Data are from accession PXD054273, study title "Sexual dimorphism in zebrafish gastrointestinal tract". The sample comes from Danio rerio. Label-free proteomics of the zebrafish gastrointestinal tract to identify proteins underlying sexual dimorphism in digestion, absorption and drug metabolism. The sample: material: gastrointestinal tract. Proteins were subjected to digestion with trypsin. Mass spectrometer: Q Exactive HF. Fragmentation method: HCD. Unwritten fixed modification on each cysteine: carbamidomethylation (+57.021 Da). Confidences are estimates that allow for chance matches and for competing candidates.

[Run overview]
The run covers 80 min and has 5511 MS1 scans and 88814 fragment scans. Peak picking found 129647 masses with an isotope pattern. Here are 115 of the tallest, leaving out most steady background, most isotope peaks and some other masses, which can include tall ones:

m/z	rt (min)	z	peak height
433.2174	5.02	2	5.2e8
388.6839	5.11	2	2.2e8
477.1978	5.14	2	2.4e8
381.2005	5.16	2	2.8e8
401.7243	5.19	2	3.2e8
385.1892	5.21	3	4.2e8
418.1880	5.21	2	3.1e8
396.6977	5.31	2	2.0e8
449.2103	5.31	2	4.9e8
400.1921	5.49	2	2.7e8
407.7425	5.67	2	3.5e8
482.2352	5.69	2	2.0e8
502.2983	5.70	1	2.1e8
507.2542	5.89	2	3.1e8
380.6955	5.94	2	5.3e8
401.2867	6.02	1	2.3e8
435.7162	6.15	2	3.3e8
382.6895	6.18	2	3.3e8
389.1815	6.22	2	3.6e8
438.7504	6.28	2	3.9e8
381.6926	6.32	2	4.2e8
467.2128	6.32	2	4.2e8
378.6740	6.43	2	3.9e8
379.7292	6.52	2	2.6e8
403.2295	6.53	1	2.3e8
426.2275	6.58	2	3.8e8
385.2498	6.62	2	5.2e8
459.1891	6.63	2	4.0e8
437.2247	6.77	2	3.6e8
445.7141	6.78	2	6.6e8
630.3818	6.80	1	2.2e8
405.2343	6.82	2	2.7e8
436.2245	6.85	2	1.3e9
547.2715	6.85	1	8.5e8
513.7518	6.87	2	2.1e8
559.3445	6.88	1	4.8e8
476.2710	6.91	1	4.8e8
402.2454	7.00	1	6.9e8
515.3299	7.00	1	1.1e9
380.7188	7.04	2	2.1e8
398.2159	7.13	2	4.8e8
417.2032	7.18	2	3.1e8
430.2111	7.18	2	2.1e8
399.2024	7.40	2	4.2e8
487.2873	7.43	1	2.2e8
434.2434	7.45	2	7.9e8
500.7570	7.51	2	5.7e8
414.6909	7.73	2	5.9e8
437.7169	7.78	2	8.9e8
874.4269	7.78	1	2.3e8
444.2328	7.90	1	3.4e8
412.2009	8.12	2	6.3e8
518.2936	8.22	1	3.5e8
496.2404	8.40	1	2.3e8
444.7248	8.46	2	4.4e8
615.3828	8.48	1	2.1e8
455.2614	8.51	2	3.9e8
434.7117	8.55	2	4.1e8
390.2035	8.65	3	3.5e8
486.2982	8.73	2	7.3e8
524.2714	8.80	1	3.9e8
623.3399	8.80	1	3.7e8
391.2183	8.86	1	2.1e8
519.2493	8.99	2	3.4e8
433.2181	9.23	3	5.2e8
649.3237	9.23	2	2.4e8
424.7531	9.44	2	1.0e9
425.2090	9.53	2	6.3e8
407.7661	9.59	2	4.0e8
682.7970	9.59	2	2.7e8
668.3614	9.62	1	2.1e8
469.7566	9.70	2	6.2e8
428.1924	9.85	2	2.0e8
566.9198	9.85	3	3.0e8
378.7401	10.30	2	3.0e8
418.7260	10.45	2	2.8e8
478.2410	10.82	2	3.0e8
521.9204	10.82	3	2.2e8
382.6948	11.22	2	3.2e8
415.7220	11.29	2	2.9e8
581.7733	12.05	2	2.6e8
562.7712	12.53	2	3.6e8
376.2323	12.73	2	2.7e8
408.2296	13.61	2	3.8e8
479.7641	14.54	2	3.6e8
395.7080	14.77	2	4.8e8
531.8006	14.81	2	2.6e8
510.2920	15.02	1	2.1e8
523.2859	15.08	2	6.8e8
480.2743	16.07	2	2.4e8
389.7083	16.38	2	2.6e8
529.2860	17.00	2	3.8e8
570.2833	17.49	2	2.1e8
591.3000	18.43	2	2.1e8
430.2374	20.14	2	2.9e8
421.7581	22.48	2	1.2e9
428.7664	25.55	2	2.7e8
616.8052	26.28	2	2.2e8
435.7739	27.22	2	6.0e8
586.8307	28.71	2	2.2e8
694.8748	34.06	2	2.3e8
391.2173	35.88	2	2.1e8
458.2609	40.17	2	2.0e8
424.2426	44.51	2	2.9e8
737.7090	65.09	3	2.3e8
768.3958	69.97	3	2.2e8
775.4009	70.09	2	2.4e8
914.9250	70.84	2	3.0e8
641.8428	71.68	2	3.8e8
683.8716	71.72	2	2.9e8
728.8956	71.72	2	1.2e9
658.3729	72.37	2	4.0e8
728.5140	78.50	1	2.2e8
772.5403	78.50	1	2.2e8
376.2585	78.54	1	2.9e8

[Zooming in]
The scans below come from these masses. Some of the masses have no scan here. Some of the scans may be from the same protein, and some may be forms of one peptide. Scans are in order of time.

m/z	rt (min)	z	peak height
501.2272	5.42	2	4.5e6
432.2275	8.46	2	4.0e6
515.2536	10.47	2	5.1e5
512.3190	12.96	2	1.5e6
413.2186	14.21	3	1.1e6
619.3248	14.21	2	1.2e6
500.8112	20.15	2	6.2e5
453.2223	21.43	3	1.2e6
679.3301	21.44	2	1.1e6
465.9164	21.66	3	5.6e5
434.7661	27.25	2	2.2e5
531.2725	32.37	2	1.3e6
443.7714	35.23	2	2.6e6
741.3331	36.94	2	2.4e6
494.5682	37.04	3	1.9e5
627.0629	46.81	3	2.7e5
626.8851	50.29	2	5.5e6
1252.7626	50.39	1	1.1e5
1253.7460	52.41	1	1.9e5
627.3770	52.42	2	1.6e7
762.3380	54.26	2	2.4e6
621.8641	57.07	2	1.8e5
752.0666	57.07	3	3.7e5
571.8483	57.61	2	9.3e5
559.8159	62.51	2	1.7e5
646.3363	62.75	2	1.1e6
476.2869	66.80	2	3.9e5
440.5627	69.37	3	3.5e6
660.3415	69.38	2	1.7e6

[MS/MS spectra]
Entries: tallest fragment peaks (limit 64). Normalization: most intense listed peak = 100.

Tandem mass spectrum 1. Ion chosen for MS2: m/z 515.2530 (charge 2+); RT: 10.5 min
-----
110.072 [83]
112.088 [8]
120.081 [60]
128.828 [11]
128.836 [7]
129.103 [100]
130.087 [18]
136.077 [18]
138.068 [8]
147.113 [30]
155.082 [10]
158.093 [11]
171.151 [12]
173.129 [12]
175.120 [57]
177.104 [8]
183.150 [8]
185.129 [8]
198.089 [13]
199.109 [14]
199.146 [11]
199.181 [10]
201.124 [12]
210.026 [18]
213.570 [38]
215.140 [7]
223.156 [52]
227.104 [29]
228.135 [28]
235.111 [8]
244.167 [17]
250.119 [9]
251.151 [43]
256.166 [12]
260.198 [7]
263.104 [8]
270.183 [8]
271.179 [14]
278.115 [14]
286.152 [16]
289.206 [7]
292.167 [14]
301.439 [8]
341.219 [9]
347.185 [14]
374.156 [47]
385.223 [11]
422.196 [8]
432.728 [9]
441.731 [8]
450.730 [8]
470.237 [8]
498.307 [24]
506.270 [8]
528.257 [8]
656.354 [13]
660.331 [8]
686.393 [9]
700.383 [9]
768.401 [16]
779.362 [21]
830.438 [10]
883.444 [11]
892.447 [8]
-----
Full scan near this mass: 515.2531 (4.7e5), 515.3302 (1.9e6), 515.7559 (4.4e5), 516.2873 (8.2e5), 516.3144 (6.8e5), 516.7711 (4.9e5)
Proposed sequence: HLNYKPEE [probable, 95%]
Ion assignments: y3 = 374.16, y6 = 779.36, y7 = 892.45, b2 = 251.15, b4 = 528.26, b5 = 656.35, b7++ = 441.73, b3-H2O = 347.19, b7-H2O++ = 432.73, a2 = 223.16, imm. H = 110.07, imm. Y = 136.08

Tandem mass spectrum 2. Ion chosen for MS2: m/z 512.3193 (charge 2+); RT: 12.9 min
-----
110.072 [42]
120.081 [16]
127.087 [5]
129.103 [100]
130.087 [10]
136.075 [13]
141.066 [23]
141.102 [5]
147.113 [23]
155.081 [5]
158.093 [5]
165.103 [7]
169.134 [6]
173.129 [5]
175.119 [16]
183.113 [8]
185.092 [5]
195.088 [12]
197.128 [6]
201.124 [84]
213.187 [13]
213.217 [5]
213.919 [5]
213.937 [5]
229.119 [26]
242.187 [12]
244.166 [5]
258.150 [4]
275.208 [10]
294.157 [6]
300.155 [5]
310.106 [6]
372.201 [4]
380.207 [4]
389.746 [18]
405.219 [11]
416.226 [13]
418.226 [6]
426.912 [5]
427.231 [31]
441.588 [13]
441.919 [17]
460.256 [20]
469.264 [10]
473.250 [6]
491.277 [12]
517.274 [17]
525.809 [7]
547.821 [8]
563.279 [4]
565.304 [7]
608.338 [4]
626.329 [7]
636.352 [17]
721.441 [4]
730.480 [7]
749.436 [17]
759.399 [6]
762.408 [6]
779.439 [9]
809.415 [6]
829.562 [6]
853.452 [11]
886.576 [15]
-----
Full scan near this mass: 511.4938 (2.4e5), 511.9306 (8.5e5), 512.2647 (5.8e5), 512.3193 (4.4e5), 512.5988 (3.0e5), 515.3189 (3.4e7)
Proposed sequence: HGVSLAALKK [secure, 99%]
Ion assignments: y1 = 147.11, y2 = 275.21, y7 = 730.48, y8 = 829.56, y9 = 886.58, b2 = 195.09, b3 = 294.16, b6 = 565.30, b7 = 636.35, b8 = 749.44, y1-H2O = 129.10, y1-NH3 = 130.09, a8 = 721.44, imm. H = 110.07

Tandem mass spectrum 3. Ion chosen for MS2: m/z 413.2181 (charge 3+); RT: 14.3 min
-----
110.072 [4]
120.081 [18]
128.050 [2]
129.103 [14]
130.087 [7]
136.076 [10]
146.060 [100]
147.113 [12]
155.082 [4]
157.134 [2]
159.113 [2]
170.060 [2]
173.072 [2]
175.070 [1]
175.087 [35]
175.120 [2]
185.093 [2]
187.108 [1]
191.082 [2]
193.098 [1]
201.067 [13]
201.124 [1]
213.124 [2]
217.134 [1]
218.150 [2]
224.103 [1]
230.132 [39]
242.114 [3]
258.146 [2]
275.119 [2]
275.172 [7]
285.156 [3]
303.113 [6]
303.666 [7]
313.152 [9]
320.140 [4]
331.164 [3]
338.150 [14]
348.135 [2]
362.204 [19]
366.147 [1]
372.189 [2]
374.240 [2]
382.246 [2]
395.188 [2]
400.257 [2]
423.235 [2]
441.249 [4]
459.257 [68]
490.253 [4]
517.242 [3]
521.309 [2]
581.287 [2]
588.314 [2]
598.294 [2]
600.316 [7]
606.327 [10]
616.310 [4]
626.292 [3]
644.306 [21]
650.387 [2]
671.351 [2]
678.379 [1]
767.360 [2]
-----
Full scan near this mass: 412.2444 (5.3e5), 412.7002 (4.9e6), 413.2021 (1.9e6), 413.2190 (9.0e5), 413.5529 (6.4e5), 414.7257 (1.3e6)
Proposed sequence: KALSAGGYDVEK [probable, 90%]
Ion assignments: y1 = 147.11, y4 = 490.25, y7 = 767.36, b4 = 400.26, y1-H2O = 129.10, y1-NH3 = 130.09, y2-H2O = 258.15, b4-H2O = 382.25, imm. Y = 136.08

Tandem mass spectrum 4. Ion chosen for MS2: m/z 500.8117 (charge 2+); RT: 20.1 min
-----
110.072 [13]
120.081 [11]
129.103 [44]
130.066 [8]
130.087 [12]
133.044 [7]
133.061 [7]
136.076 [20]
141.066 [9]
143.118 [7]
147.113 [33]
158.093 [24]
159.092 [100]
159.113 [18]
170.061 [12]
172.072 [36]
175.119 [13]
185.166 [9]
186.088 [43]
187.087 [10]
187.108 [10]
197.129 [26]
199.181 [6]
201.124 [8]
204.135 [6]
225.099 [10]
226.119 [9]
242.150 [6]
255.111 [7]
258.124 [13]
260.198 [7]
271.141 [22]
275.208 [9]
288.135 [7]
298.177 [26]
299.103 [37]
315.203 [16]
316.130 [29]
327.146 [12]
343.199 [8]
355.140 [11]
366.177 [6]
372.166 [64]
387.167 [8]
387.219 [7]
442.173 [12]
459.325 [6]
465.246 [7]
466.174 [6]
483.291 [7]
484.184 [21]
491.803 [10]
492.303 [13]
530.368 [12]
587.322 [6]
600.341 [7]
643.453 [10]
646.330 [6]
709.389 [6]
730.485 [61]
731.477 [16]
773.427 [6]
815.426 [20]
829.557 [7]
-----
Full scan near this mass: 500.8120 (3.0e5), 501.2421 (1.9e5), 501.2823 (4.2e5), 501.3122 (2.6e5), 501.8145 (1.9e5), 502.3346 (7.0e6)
Proposed sequence: NGVSLAALKK [secure, 99%]
Ion assignments: y1 = 147.11, y2 = 275.21, y5 = 530.37, y6 = 643.45, y7 = 730.49, y8 = 829.56, b2 = 172.07, b3 = 271.14, y1-H2O = 129.10, y1-NH3 = 130.09, b8-NH3 = 709.39, p-H2O++ = 491.80, p-NH3++ = 492.30, internal SLAA = 343.20

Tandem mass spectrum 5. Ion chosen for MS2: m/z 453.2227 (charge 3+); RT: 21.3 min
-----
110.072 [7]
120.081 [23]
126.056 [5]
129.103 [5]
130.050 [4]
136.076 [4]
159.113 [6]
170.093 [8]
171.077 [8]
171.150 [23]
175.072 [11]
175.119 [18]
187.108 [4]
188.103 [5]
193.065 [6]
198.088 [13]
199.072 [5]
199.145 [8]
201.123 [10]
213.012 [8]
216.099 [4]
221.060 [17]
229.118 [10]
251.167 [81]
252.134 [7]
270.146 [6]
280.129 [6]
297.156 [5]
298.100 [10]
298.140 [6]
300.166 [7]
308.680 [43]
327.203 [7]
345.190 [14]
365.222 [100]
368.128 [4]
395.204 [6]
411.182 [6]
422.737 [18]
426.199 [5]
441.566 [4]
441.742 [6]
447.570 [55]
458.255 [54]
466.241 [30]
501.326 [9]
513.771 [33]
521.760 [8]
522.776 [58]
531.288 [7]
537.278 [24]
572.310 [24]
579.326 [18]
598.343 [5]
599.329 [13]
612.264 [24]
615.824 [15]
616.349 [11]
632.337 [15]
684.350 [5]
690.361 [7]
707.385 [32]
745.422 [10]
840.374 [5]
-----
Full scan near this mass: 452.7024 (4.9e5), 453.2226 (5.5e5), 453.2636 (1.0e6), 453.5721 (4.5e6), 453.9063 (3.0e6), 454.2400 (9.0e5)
Proposed sequence: DSLCHLTSARPT [probable, 90%]
Ion assignments: y5 = 531.29, y6 = 632.34, y7 = 745.42, y8++ = 441.74, y9++ = 521.76, b3-H2O = 298.14, a2 = 175.07, imm. H = 110.07

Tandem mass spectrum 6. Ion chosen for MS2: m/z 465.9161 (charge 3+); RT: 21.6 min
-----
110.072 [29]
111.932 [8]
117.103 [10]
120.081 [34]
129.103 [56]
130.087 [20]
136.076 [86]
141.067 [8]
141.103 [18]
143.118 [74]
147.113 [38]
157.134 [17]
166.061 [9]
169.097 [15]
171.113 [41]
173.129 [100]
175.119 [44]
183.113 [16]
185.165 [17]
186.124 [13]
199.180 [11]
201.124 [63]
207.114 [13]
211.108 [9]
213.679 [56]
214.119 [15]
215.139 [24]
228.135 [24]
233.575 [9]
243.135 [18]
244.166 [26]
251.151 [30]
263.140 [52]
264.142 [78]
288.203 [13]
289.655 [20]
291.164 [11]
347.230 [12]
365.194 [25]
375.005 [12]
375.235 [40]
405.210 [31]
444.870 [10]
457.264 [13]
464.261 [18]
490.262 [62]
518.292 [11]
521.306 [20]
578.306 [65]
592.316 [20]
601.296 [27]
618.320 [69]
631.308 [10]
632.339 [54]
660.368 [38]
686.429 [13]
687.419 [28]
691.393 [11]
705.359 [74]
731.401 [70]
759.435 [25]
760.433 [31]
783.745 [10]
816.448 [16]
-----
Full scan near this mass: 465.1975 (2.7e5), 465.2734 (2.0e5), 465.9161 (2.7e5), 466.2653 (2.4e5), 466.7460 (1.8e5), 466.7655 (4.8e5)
Proposed sequence: IHNVNISQDSIR [secure, 99%]
Ion assignments: y1 = 175.12, y2 = 288.20, y3 = 375.24, y4 = 490.26, y5 = 618.32, y6 = 705.36, b2 = 251.15, b3 = 365.19, b4 = 464.26, b5 = 578.31, b5++ = 289.66, b6 = 691.39, y5-NH3 = 601.30, imm. H = 110.07

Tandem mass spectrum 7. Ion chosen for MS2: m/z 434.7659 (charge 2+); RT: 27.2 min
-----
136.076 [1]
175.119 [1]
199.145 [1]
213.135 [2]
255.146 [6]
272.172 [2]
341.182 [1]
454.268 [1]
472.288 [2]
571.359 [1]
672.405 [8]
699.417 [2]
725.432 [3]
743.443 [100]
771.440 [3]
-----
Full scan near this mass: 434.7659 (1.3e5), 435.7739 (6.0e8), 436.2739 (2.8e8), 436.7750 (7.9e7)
Proposed sequence: no peptide assigned

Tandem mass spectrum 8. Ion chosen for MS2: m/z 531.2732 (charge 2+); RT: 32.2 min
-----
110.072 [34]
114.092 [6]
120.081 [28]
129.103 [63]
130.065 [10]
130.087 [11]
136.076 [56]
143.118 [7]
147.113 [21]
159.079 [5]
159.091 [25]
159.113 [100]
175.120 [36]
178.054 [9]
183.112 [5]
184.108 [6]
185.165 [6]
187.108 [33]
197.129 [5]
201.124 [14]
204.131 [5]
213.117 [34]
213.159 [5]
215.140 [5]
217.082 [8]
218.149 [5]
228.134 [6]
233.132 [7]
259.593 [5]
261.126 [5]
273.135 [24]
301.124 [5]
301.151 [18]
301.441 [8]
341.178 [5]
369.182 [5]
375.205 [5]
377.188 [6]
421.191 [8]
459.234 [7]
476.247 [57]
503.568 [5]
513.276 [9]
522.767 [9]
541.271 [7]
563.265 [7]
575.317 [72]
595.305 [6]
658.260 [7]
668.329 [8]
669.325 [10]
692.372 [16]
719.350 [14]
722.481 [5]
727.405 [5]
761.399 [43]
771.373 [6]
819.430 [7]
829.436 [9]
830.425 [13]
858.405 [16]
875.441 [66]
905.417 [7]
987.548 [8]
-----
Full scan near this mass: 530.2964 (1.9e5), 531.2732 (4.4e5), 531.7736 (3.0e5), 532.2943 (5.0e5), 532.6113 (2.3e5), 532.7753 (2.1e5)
Proposed sequence: SVNWVTAER [secure, 99%]
Ion assignments: y1 = 175.12, y3 = 375.21, y4 = 476.25, y5 = 575.32, y6 = 761.40, y7 = 875.44, b2 = 187.11, b3 = 301.15, y7-NH3 = 858.41, a2 = 159.11, p-NH3++ = 522.77, internal VT-H2O = 183.11, internal VT = 201.12, imm. W = 159.09

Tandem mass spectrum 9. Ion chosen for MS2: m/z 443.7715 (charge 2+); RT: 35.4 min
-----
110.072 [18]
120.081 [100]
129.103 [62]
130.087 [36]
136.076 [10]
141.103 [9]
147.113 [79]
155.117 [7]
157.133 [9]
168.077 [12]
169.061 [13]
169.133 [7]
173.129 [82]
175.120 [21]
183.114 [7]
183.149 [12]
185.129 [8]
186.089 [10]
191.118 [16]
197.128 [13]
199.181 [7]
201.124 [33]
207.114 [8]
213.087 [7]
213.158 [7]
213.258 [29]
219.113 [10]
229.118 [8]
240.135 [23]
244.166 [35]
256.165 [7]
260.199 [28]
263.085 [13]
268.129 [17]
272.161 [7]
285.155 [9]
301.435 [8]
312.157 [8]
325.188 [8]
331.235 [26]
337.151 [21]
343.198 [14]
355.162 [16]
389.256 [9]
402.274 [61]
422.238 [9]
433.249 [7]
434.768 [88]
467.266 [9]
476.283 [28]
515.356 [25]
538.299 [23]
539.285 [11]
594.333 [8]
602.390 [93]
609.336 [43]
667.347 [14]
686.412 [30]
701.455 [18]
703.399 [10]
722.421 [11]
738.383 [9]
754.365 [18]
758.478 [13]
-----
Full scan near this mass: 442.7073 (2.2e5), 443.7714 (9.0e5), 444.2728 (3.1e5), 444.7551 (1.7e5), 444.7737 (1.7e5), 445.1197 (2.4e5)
Proposed sequence: QGVSLAALK [secure, 99%]
Ion assignments: y1 = 147.11, y2 = 260.20, y3 = 331.24, y4 = 402.27, y5 = 515.36, y6 = 602.39, y7 = 701.46, y8 = 758.48, b2 = 186.09, b3 = 285.16, y1-H2O = 129.10, y1-NH3 = 130.09, b2-H2O = 168.08, b2-NH3 = 169.06, b3-NH3 = 268.13, b4-NH3 = 355.16, b5-H2O = 467.27, b6-H2O = 538.30, b6-NH3 = 539.29, b7-H2O = 609.34, b8-H2O = 722.42, p-H2O++ = 434.77, internal LA-CO = 157.13, internal SL-CO = 173.13, internal SL-H2O = 183.11, internal LA = 185.13, internal SL = 201.12, internal LAA = 256.17, internal SLA = 272.16, internal SLAA = 343.20

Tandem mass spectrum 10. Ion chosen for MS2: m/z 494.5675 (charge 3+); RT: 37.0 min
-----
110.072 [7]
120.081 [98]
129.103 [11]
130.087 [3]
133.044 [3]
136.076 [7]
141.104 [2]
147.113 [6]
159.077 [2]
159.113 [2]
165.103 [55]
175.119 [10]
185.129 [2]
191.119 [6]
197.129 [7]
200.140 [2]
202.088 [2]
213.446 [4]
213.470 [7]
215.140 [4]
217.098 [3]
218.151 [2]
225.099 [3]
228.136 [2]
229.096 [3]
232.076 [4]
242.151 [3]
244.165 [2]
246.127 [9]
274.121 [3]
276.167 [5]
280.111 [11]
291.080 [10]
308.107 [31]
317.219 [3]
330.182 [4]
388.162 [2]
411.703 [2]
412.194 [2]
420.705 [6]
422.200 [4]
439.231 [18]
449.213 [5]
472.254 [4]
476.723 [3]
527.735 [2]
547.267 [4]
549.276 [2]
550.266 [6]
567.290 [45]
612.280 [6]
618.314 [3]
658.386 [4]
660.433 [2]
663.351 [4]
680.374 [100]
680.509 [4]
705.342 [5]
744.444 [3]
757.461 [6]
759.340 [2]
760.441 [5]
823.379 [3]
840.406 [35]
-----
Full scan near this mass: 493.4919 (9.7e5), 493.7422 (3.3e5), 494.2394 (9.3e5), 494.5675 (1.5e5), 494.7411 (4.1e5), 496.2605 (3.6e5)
Proposed sequence: EISHYFSADDVAK [favoured, 80%]
Ion assignments: y1 = 147.11, y2 = 218.15, y3 = 317.22, y3++ = 159.11, y5 = 547.27, y6 = 618.31, y7 = 705.34, y1-H2O = 129.10, y1-NH3 = 130.09, y2-H2O = 200.14, b4-H2O = 449.21, b5-H2O = 612.28, b6-H2O = 759.34, a2 = 215.14, internal SHY = 388.16, imm. H = 110.07, imm. F = 120.08, imm. Y = 136.08
Probable second peptide in the scan: FCLQYTR [z=2] - y1 = 175.12, y2 = 276.17, b2 = 308.11, y3 = 439.23, y4 = 567.29, y5 = 680.37, y6 = 840.41

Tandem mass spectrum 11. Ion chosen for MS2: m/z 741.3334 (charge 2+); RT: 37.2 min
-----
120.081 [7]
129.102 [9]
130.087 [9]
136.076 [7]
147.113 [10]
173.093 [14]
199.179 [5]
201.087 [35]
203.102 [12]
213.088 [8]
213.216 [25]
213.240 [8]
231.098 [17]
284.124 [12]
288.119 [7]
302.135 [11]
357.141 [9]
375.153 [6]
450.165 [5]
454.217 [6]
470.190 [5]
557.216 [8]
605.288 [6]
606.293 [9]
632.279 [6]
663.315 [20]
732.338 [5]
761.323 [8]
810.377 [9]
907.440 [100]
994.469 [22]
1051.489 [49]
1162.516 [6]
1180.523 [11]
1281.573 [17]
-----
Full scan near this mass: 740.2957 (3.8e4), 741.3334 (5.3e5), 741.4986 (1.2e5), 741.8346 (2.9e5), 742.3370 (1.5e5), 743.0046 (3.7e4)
Proposed sequence: AETEGSPFGGCLEK [secure, 99%]
Ion assignments: y1 = 147.11, y5 = 606.29, y6 = 663.32, y7 = 810.38, y8 = 907.44, y8++ = 454.22, y9 = 994.47, y10 = 1051.49, y11 = 1180.52, y12 = 1281.57, b2 = 201.09, b3 = 302.14, y1-H2O = 129.10, y1-NH3 = 130.09, y11-H2O = 1162.52, y12-H2O++ = 632.28, b3-H2O = 284.12, b5-H2O = 470.19, b6-H2O = 557.22, a2 = 173.09, p-H2O++ = 732.34, internal ET-CO = 203.10, internal ET-H2O = 213.09, internal ET = 231.10, internal TEG = 288.12, internal TEGS = 375.15, imm. F = 120.08

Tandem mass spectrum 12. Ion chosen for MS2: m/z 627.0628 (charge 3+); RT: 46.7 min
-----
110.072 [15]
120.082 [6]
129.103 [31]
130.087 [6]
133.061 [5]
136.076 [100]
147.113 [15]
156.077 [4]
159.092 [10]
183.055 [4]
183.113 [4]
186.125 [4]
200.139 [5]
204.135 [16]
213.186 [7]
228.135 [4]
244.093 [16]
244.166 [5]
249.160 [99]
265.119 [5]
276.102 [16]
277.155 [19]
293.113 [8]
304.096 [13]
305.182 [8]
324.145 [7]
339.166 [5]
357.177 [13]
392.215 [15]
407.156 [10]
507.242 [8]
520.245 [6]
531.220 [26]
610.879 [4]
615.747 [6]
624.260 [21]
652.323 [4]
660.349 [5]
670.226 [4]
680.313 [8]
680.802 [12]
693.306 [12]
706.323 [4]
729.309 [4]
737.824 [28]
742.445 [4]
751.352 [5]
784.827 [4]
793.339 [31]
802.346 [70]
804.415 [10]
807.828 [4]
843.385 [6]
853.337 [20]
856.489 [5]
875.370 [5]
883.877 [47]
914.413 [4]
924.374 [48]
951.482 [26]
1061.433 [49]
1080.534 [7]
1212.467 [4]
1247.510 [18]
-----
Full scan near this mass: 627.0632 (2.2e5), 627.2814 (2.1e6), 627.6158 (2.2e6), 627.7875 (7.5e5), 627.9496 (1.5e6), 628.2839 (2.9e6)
Proposed sequence: VKTAVKALVLNGTLVQPK [uncertain, 60%]
Ion assignments: y1 = 147.11, y2 = 244.17, y7 = 742.45, y8 = 856.49, y1-H2O = 129.10, y1-NH3 = 130.09
Probable second peptide in the scan: LYENLWHACGEDSTGK [z=3] - y2 = 204.14, b2 = 277.16, y3 = 305.18, y4 = 392.22, y5 = 507.24, y7 = 693.31, y8 = 853.34, y9 = 924.37, y10 = 1061.43, y11 = 1247.51

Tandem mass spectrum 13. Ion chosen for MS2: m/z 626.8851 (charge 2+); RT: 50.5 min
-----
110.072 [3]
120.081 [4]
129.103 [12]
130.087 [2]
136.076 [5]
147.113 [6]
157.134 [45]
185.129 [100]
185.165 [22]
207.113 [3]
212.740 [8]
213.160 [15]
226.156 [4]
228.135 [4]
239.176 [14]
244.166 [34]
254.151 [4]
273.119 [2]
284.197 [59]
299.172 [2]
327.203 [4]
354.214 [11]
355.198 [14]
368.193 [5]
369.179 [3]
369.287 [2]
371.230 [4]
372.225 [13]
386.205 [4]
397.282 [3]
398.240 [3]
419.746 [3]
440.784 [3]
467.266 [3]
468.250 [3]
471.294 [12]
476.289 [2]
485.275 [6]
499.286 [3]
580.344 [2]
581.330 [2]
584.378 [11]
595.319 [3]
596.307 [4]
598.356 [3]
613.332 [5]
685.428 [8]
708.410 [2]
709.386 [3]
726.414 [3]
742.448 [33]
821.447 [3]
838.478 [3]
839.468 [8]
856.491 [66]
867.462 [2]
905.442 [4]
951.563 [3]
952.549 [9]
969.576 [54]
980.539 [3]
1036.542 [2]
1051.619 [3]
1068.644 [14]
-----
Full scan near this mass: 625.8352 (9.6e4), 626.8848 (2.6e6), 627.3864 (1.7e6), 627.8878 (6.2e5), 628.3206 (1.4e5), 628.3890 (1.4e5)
Proposed sequence: ALVLNGTLVQPK [secure, 99%]
Ion assignments: y1 = 147.11, y2 = 244.17, y3 = 372.23, y4 = 471.29, y5 = 584.38, y6 = 685.43, y7 = 742.45, y8 = 856.49, y9 = 969.58, y10 = 1068.64, b2 = 185.13, b3 = 284.20, b4 = 397.28, y1-H2O = 129.10, y1-NH3 = 130.09, y2-H2O = 226.16, y3-H2O = 354.21, y3-NH3 = 355.20, y8-H2O = 838.48, y8-NH3 = 839.47, y8-H2O++ = 419.75, y9-H2O = 951.56, y9-NH3 = 952.55, y9-H2O++ = 476.29, y10-NH3 = 1051.62, a2 = 157.13, a4 = 369.29, internal LV-CO = 185.17, internal LV = 213.16, internal LN = 228.14, internal NGT = 273.12, internal VLN = 327.20, internal GTLV = 371.23, internal LNGT = 386.21

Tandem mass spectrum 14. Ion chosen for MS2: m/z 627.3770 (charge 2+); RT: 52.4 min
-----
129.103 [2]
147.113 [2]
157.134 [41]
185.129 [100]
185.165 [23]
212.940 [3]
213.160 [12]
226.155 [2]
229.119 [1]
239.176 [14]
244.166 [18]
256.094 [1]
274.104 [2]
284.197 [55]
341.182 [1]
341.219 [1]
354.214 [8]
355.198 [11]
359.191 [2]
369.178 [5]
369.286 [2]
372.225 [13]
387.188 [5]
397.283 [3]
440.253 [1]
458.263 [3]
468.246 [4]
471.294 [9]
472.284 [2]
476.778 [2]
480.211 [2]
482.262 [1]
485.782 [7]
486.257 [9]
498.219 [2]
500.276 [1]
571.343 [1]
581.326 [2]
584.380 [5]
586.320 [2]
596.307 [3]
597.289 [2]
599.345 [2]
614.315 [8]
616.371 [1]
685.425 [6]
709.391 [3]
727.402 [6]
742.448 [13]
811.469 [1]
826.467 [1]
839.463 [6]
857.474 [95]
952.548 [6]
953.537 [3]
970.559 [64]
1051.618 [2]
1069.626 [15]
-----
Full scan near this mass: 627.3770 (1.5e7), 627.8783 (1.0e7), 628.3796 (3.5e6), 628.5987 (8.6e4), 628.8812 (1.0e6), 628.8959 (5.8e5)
Compared with scan 13, this peptide measures about 0.98 Da heavier. Shared peaks include scan 13's b4, y1, y2, y3, y4, y5, y6 and y7. Moved by the same mass: that scan's y8 to 857.47, y9 to 970.56, y10 to 1069.63.
Proposed sequence: ALVLN[Deamidated]GTLVQPK [secure, 99%]
Ion assignments: y1 = 147.11, y2 = 244.17, y3 = 372.23, y4 = 471.29, y5 = 584.38, y6 = 685.43, y7 = 742.45, y8 = 857.47, y9 = 970.56, y9++ = 485.78, y10 = 1069.63, b2 = 185.13, b3 = 284.20, b4 = 397.28, y1-H2O = 129.10, y2-H2O = 226.16, y3-H2O = 354.21, y3-NH3 = 355.20, y8-H2O = 839.46, y9-H2O = 952.55, y9-NH3 = 953.54, y9-H2O++ = 476.78, y10-H2O = 1051.62, a2 = 157.13, a4 = 369.29, internal LV-CO = 185.17, internal LV = 213.16, internal LN[Deamidated] = 229.12, internal N[Deamidated]GT-H2O = 256.09, internal N[Deamidated]GT = 274.10, internal LVQ = 341.22, internal LN[Deamidated]GT = 387.19

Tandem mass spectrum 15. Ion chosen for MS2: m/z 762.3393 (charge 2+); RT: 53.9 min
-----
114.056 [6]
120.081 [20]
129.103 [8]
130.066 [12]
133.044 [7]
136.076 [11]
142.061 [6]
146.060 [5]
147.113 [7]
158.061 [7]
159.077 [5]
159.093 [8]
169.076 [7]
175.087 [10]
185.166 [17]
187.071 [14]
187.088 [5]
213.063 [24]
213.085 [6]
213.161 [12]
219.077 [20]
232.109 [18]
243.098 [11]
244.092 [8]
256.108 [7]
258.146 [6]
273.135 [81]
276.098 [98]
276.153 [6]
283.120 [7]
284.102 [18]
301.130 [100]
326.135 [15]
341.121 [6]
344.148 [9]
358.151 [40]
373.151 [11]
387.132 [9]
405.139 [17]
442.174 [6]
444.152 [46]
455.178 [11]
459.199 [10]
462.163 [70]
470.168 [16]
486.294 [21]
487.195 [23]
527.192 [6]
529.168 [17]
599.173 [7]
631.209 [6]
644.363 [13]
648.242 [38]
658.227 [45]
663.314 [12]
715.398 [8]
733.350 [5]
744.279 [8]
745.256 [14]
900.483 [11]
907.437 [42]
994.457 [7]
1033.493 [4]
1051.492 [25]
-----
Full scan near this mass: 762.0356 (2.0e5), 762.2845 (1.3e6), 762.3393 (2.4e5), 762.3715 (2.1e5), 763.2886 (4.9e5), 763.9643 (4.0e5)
Compared with scan 11, this peptide measures about 42.01 Da heavier. Shared peaks include that scan's y1, y6, y8 and y10. Moved by the same mass: that scan's b2 to 243.10, b3 to 344.15.
Proposed sequence: [Acetyl]-AETEGSPFGGCLEK [secure, 99%]
Ion assignments: y1 = 147.11, y2 = 276.15, y6 = 663.31, y8 = 907.44, y10 = 1051.49, b1 = 114.06, b2 = 243.10, b3 = 344.15, y1-H2O = 129.10, y2-H2O = 258.15, b3-H2O = 326.14, b4-H2O = 455.18, imm. F = 120.08, imm. C(cam) = 133.04

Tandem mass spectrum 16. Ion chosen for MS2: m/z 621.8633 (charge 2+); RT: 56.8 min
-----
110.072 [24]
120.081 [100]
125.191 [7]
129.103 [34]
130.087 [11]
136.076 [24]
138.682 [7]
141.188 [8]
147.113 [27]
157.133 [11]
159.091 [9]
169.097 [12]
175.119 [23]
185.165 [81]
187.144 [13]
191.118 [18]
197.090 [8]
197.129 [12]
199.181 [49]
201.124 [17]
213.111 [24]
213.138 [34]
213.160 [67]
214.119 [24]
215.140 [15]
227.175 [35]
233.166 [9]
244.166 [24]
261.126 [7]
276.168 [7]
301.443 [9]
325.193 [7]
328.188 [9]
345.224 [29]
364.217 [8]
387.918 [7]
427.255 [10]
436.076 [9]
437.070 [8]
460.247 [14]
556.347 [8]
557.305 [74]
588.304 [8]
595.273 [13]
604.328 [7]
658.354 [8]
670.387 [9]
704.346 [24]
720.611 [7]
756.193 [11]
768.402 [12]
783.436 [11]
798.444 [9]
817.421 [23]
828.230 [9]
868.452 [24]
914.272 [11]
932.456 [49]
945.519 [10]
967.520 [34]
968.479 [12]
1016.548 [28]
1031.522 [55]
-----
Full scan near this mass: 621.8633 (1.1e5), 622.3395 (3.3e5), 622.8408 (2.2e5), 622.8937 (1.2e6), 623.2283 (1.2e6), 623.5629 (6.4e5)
Proposed sequence: LLAFQNAQLPK [secure, 99%]
Ion assignments: y1 = 147.11, y2 = 244.17, y5 = 556.35, y6 = 670.39, y7 = 798.44, y8 = 945.52, y9 = 1016.55, b2 = 227.18, y1-H2O = 129.10, y1-NH3 = 130.09, a2 = 199.18, imm. F = 120.08

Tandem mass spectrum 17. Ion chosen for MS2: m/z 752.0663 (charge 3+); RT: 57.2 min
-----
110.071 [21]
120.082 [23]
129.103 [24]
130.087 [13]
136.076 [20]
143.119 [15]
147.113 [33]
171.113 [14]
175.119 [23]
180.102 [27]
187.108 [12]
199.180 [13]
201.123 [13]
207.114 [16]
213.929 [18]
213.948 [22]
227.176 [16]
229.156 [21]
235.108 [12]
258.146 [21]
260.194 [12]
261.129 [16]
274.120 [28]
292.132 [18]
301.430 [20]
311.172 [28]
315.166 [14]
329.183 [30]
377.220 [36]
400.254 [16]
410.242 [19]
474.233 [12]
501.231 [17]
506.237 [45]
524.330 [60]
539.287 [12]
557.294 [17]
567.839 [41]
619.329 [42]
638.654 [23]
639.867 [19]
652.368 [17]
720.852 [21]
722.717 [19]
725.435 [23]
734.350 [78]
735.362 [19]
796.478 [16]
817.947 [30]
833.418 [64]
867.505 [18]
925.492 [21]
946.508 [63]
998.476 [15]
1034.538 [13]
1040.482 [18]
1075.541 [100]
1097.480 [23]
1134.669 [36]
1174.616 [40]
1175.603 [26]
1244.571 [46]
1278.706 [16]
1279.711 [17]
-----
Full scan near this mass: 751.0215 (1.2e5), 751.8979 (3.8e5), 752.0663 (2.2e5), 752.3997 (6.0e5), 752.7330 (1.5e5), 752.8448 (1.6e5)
Proposed sequence: FSGISQGDLAGSPAVAAHGATVLK [probable, 90%]
Ion assignments: y1 = 147.11, y2 = 260.19, y7 = 725.44, y8 = 796.48, y9 = 867.51, y12 = 1134.67, y12++ = 567.84, y14 = 1278.71, y14++ = 639.87, y18++ = 817.95, y20++ = 925.49, b2 = 235.11, b3 = 292.13, y1-H2O = 129.10, y1-NH3 = 130.09, b3-H2O = 274.12, b5-H2O = 474.23, a2 = 207.11, internal SGI = 258.15, internal ISQ-H2O = 311.17, internal ISQ = 329.18, internal PAVAA = 410.24, imm. H = 110.07, imm. F = 120.08, y14 13C = 1279.71

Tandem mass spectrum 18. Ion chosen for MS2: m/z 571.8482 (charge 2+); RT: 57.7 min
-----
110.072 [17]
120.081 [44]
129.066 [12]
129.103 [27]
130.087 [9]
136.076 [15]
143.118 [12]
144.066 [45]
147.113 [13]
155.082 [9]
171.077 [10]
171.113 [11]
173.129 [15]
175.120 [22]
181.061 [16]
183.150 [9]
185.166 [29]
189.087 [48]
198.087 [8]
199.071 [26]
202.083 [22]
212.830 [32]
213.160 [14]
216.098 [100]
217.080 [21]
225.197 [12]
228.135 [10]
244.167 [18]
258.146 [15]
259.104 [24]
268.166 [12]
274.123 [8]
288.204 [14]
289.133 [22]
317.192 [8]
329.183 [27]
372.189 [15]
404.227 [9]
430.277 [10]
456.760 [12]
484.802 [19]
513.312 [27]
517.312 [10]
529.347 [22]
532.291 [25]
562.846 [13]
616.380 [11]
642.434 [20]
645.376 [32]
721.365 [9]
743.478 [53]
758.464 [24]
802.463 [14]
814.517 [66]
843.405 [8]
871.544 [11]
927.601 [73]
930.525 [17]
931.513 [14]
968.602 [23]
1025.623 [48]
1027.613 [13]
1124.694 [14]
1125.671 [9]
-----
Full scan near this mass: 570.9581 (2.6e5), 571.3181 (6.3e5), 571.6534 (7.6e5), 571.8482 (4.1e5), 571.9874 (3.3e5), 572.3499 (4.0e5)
Proposed sequence: SQLATIVLAAR [secure, 99%]
Ion assignments: y1 = 175.12, y3 = 317.19, y4 = 430.28, y5 = 529.35, y6 = 642.43, y7 = 743.48, y8 = 814.52, y9 = 927.60, b2 = 216.10, b3 = 329.18, b2-H2O = 198.09, b2-NH3 = 199.07, p-H2O++ = 562.85
Probable second peptide in the scan: DTNSGLVGPLLICKPK [z=3] - y1 = 147.11, b2 = 217.08, y2 = 244.17, y4 = 532.29, y5 = 645.38, y6 = 758.46, y7 = 871.54, y8 = 968.60, y9 = 1025.62, y10 = 1124.69

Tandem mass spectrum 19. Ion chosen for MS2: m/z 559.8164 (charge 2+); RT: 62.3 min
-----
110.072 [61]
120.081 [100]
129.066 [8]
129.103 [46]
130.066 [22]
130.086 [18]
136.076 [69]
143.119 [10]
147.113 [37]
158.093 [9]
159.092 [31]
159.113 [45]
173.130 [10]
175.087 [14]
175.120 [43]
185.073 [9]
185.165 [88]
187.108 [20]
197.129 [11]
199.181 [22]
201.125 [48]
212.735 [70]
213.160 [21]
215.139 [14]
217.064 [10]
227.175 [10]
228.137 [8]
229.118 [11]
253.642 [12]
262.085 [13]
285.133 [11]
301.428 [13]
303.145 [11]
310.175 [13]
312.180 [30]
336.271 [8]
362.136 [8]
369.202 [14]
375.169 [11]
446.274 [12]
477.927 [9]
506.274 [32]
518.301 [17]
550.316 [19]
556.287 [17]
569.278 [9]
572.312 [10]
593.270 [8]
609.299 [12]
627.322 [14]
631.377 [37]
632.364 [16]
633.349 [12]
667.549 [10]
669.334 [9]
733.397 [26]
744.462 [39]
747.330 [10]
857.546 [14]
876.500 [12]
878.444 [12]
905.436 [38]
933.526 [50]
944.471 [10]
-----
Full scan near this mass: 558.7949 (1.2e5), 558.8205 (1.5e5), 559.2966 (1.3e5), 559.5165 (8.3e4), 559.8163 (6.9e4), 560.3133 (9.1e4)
Proposed sequence: M[Oxidation]NILLETLR [favoured, 80%]
Ion assignments: y1 = 175.12, y4 = 518.30, y5 = 631.38, y6 = 744.46, y7 = 857.55, b2 = 262.09, b3 = 375.17, y1-NH3 = 158.09

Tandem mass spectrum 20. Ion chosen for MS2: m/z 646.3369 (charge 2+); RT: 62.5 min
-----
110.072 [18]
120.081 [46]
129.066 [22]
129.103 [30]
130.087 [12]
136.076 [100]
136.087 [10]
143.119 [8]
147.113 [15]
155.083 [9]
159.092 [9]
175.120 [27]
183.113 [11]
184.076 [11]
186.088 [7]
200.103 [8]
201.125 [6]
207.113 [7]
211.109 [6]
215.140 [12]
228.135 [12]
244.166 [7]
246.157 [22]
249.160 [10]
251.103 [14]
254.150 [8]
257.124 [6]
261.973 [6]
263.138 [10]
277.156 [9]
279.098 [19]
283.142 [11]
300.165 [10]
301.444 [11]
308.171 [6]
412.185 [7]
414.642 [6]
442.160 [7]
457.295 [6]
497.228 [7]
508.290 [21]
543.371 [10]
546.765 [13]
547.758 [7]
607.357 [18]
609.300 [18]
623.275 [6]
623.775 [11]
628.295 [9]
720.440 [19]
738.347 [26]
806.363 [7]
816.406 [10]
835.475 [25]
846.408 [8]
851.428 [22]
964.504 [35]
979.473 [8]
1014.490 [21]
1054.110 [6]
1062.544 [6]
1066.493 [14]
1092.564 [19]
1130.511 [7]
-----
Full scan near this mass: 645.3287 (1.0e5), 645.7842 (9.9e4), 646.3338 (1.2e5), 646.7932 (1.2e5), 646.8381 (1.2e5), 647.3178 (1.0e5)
Proposed sequence: AGAGAEDLVSFVR [secure, 99%]
Ion assignments: y1 = 175.12, y4 = 508.29, y5 = 607.36, y6 = 720.44, y7 = 835.48, y8 = 964.50, y10 = 1092.56, b2 = 129.07, b3 = 200.10, b4 = 257.12, internal GAG = 186.09, imm. F = 120.08
Probable second peptide in the scan: YDYLEFTDAR [z=2] - y2 = 246.16, b2 = 279.10, b3 = 442.16, y5 = 609.30, y6 = 738.35, y7 = 851.43, y8 = 1014.49

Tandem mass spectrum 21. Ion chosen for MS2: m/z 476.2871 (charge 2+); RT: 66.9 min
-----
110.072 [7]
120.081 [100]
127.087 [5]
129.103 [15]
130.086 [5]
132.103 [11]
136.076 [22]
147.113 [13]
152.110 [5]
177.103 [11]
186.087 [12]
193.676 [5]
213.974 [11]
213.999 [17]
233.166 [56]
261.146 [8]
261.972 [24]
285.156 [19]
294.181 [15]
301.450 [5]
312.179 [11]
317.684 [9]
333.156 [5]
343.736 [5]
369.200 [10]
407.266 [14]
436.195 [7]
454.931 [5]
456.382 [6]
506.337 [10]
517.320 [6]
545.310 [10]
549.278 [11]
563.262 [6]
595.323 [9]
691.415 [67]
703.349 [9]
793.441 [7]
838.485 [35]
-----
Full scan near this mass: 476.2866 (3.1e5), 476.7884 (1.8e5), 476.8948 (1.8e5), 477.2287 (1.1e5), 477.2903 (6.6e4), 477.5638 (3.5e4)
Proposed sequence: LFGQVLFK [secure, 99%]
Ion assignments: y1 = 147.11, y2 = 294.18, y3 = 407.27, y4 = 506.34, y6 = 691.42, y7 = 838.49, b5 = 545.31, y1-H2O = 129.10, y1-NH3 = 130.09, a2 = 233.17, internal GQ = 186.09, internal GQV = 285.16, internal FGQ = 333.16, imm. F = 120.08

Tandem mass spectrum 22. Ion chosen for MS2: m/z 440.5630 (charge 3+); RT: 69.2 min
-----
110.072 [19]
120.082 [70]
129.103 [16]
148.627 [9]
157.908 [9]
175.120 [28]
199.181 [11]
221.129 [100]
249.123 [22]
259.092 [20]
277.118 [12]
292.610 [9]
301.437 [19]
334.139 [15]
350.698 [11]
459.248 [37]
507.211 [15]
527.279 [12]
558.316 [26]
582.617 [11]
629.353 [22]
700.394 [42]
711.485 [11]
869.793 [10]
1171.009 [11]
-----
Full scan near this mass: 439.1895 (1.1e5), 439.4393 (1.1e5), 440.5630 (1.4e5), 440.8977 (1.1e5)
Proposed sequence: TFEEIAAVFHR [secure, 99%]
Ion assignments: y1 = 175.12, y3 = 459.25, y4 = 558.32, y5 = 629.35, y6 = 700.39, y6++ = 350.70, b2 = 249.12, b4 = 507.21, y9-H2O++ = 527.28, a2 = 221.13, internal EE = 259.09, internal FE = 277.12, imm. H = 110.07, imm. F = 120.08

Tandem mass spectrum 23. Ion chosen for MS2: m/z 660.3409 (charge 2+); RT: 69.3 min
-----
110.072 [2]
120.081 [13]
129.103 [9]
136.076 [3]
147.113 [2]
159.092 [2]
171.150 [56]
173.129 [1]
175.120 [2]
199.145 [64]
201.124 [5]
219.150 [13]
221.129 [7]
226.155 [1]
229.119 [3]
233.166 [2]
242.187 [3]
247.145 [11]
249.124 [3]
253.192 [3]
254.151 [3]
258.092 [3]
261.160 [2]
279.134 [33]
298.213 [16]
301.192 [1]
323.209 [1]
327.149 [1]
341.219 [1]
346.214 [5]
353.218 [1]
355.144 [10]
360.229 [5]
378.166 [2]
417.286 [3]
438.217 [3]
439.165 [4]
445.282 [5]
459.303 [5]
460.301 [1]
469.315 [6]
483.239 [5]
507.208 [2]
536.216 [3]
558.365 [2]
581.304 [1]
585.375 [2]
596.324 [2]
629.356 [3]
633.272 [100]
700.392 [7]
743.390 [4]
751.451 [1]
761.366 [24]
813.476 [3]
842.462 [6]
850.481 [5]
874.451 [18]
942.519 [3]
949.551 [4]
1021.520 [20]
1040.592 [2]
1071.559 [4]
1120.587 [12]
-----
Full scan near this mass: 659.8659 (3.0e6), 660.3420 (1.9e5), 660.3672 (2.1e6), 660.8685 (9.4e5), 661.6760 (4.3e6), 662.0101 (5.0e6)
Same neutral mass as scan 22, at another charge and at about the same time. Shared peaks include that scan's b2, b4, y1, y5 and y6.
Proposed sequence: TFEEIAAVFHR [probable, 90%]
Ion assignments: y1 = 175.12, y5 = 629.36, y6 = 700.39, y7 = 813.48, y8 = 942.52, y9 = 1071.56, b2 = 249.12, b3 = 378.17, b4 = 507.21, a2 = 221.13, imm. H = 110.07, imm. F = 120.08

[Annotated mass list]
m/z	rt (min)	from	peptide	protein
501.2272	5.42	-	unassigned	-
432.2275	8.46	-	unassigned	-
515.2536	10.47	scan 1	HLNYKPEE	myo1c
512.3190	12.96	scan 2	HGVSLAALKK	Histone H1-like (A0AC58IZ23)
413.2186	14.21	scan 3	KALSAGGYDVEK	Histone H1-like (A0AC58IZ23)
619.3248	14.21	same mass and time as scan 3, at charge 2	KALSAGGYDVEK	Histone H1-like (A0AC58IZ23)
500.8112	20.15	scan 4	NGVSLAALKK	a variant or close relative of Histone H1-like (A0AC58IZ23)
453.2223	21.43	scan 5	DSLCHLTSARPT	mri1
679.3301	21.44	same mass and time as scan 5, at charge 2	DSLCHLTSARPT	mri1
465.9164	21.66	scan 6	IHNVNISQDSIR	myo1c
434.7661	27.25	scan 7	unassigned	-
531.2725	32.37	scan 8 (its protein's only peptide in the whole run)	SVNWVTAER	si:dkey-241l7.3 (rests on one peptide)
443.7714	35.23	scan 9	QGVSLAALK	a variant or close relative of Histone H1-like (A0AC58IZ23)
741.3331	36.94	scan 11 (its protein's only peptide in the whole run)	AETEGSPFGGCLEK	plp2b (rests on one peptide)
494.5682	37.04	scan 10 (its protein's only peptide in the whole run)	EISHYFSADDVAK (uncertain)	mcm3, if the peptide is right (rests on one peptide)
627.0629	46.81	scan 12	VKTAVKALVLNGTLVQPK (uncertain)	Histone H1-like (A0AC58IZ23), if the peptide is right
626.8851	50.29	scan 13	ALVLNGTLVQPK	Histone H1-like (A0AC58IZ23)
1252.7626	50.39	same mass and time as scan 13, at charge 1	ALVLNGTLVQPK	Histone H1-like (A0AC58IZ23)
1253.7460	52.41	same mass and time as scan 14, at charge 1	ALVLN[Deamidated]GTLVQPK	Histone H1-like (A0AC58IZ23)
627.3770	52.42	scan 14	ALVLN[Deamidated]GTLVQPK	Histone H1-like (A0AC58IZ23)
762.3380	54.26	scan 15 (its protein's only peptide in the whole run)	[Acetyl]-AETEGSPFGGCLEK	plp2b (rests on one peptide)
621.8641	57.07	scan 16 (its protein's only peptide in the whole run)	LLAFQNAQLPK	exd2 (rests on one peptide)
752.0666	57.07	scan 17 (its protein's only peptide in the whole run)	FSGISQGDLAGSPAVAAHGATVLK	mb (rests on one peptide)
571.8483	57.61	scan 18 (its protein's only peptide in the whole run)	SQLATIVLAAR	tmem165 (rests on one peptide)
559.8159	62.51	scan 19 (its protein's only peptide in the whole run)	M[Oxidation]NILLETLR (uncertain)	sdr16c5a, if the peptide is right (rests on one peptide)
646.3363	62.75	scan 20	AGAGAEDLVSFVR	mri1
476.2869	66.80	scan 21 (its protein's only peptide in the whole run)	LFGQVLFK	zw10 (rests on one peptide)
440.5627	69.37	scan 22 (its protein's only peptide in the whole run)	TFEEIAAVFHR	slc2a2 (rests on one peptide)
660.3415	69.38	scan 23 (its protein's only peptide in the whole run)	TFEEIAAVFHR	slc2a2 (rests on one peptide)

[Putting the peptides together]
- Scans 1 and 6: 2 peptides of Unconventional myosin-Ic (myo1c, A5PF48). These scans cover residues 664-671 and 978-989 of its 1026 residues.
- Scans 2, 3, 4, 9, 13 and 14: 5 peptides of Histone H1-like (LOC141374966, A0AC58IZ23) or of its close relatives. Scan 12 may belong here too.
- Scans 5 and 20: 2 peptides of Methylthioribose-1-phosphate isomerase (mri1, A9JRE2). These scans cover residues 65-89 of its 353 residues.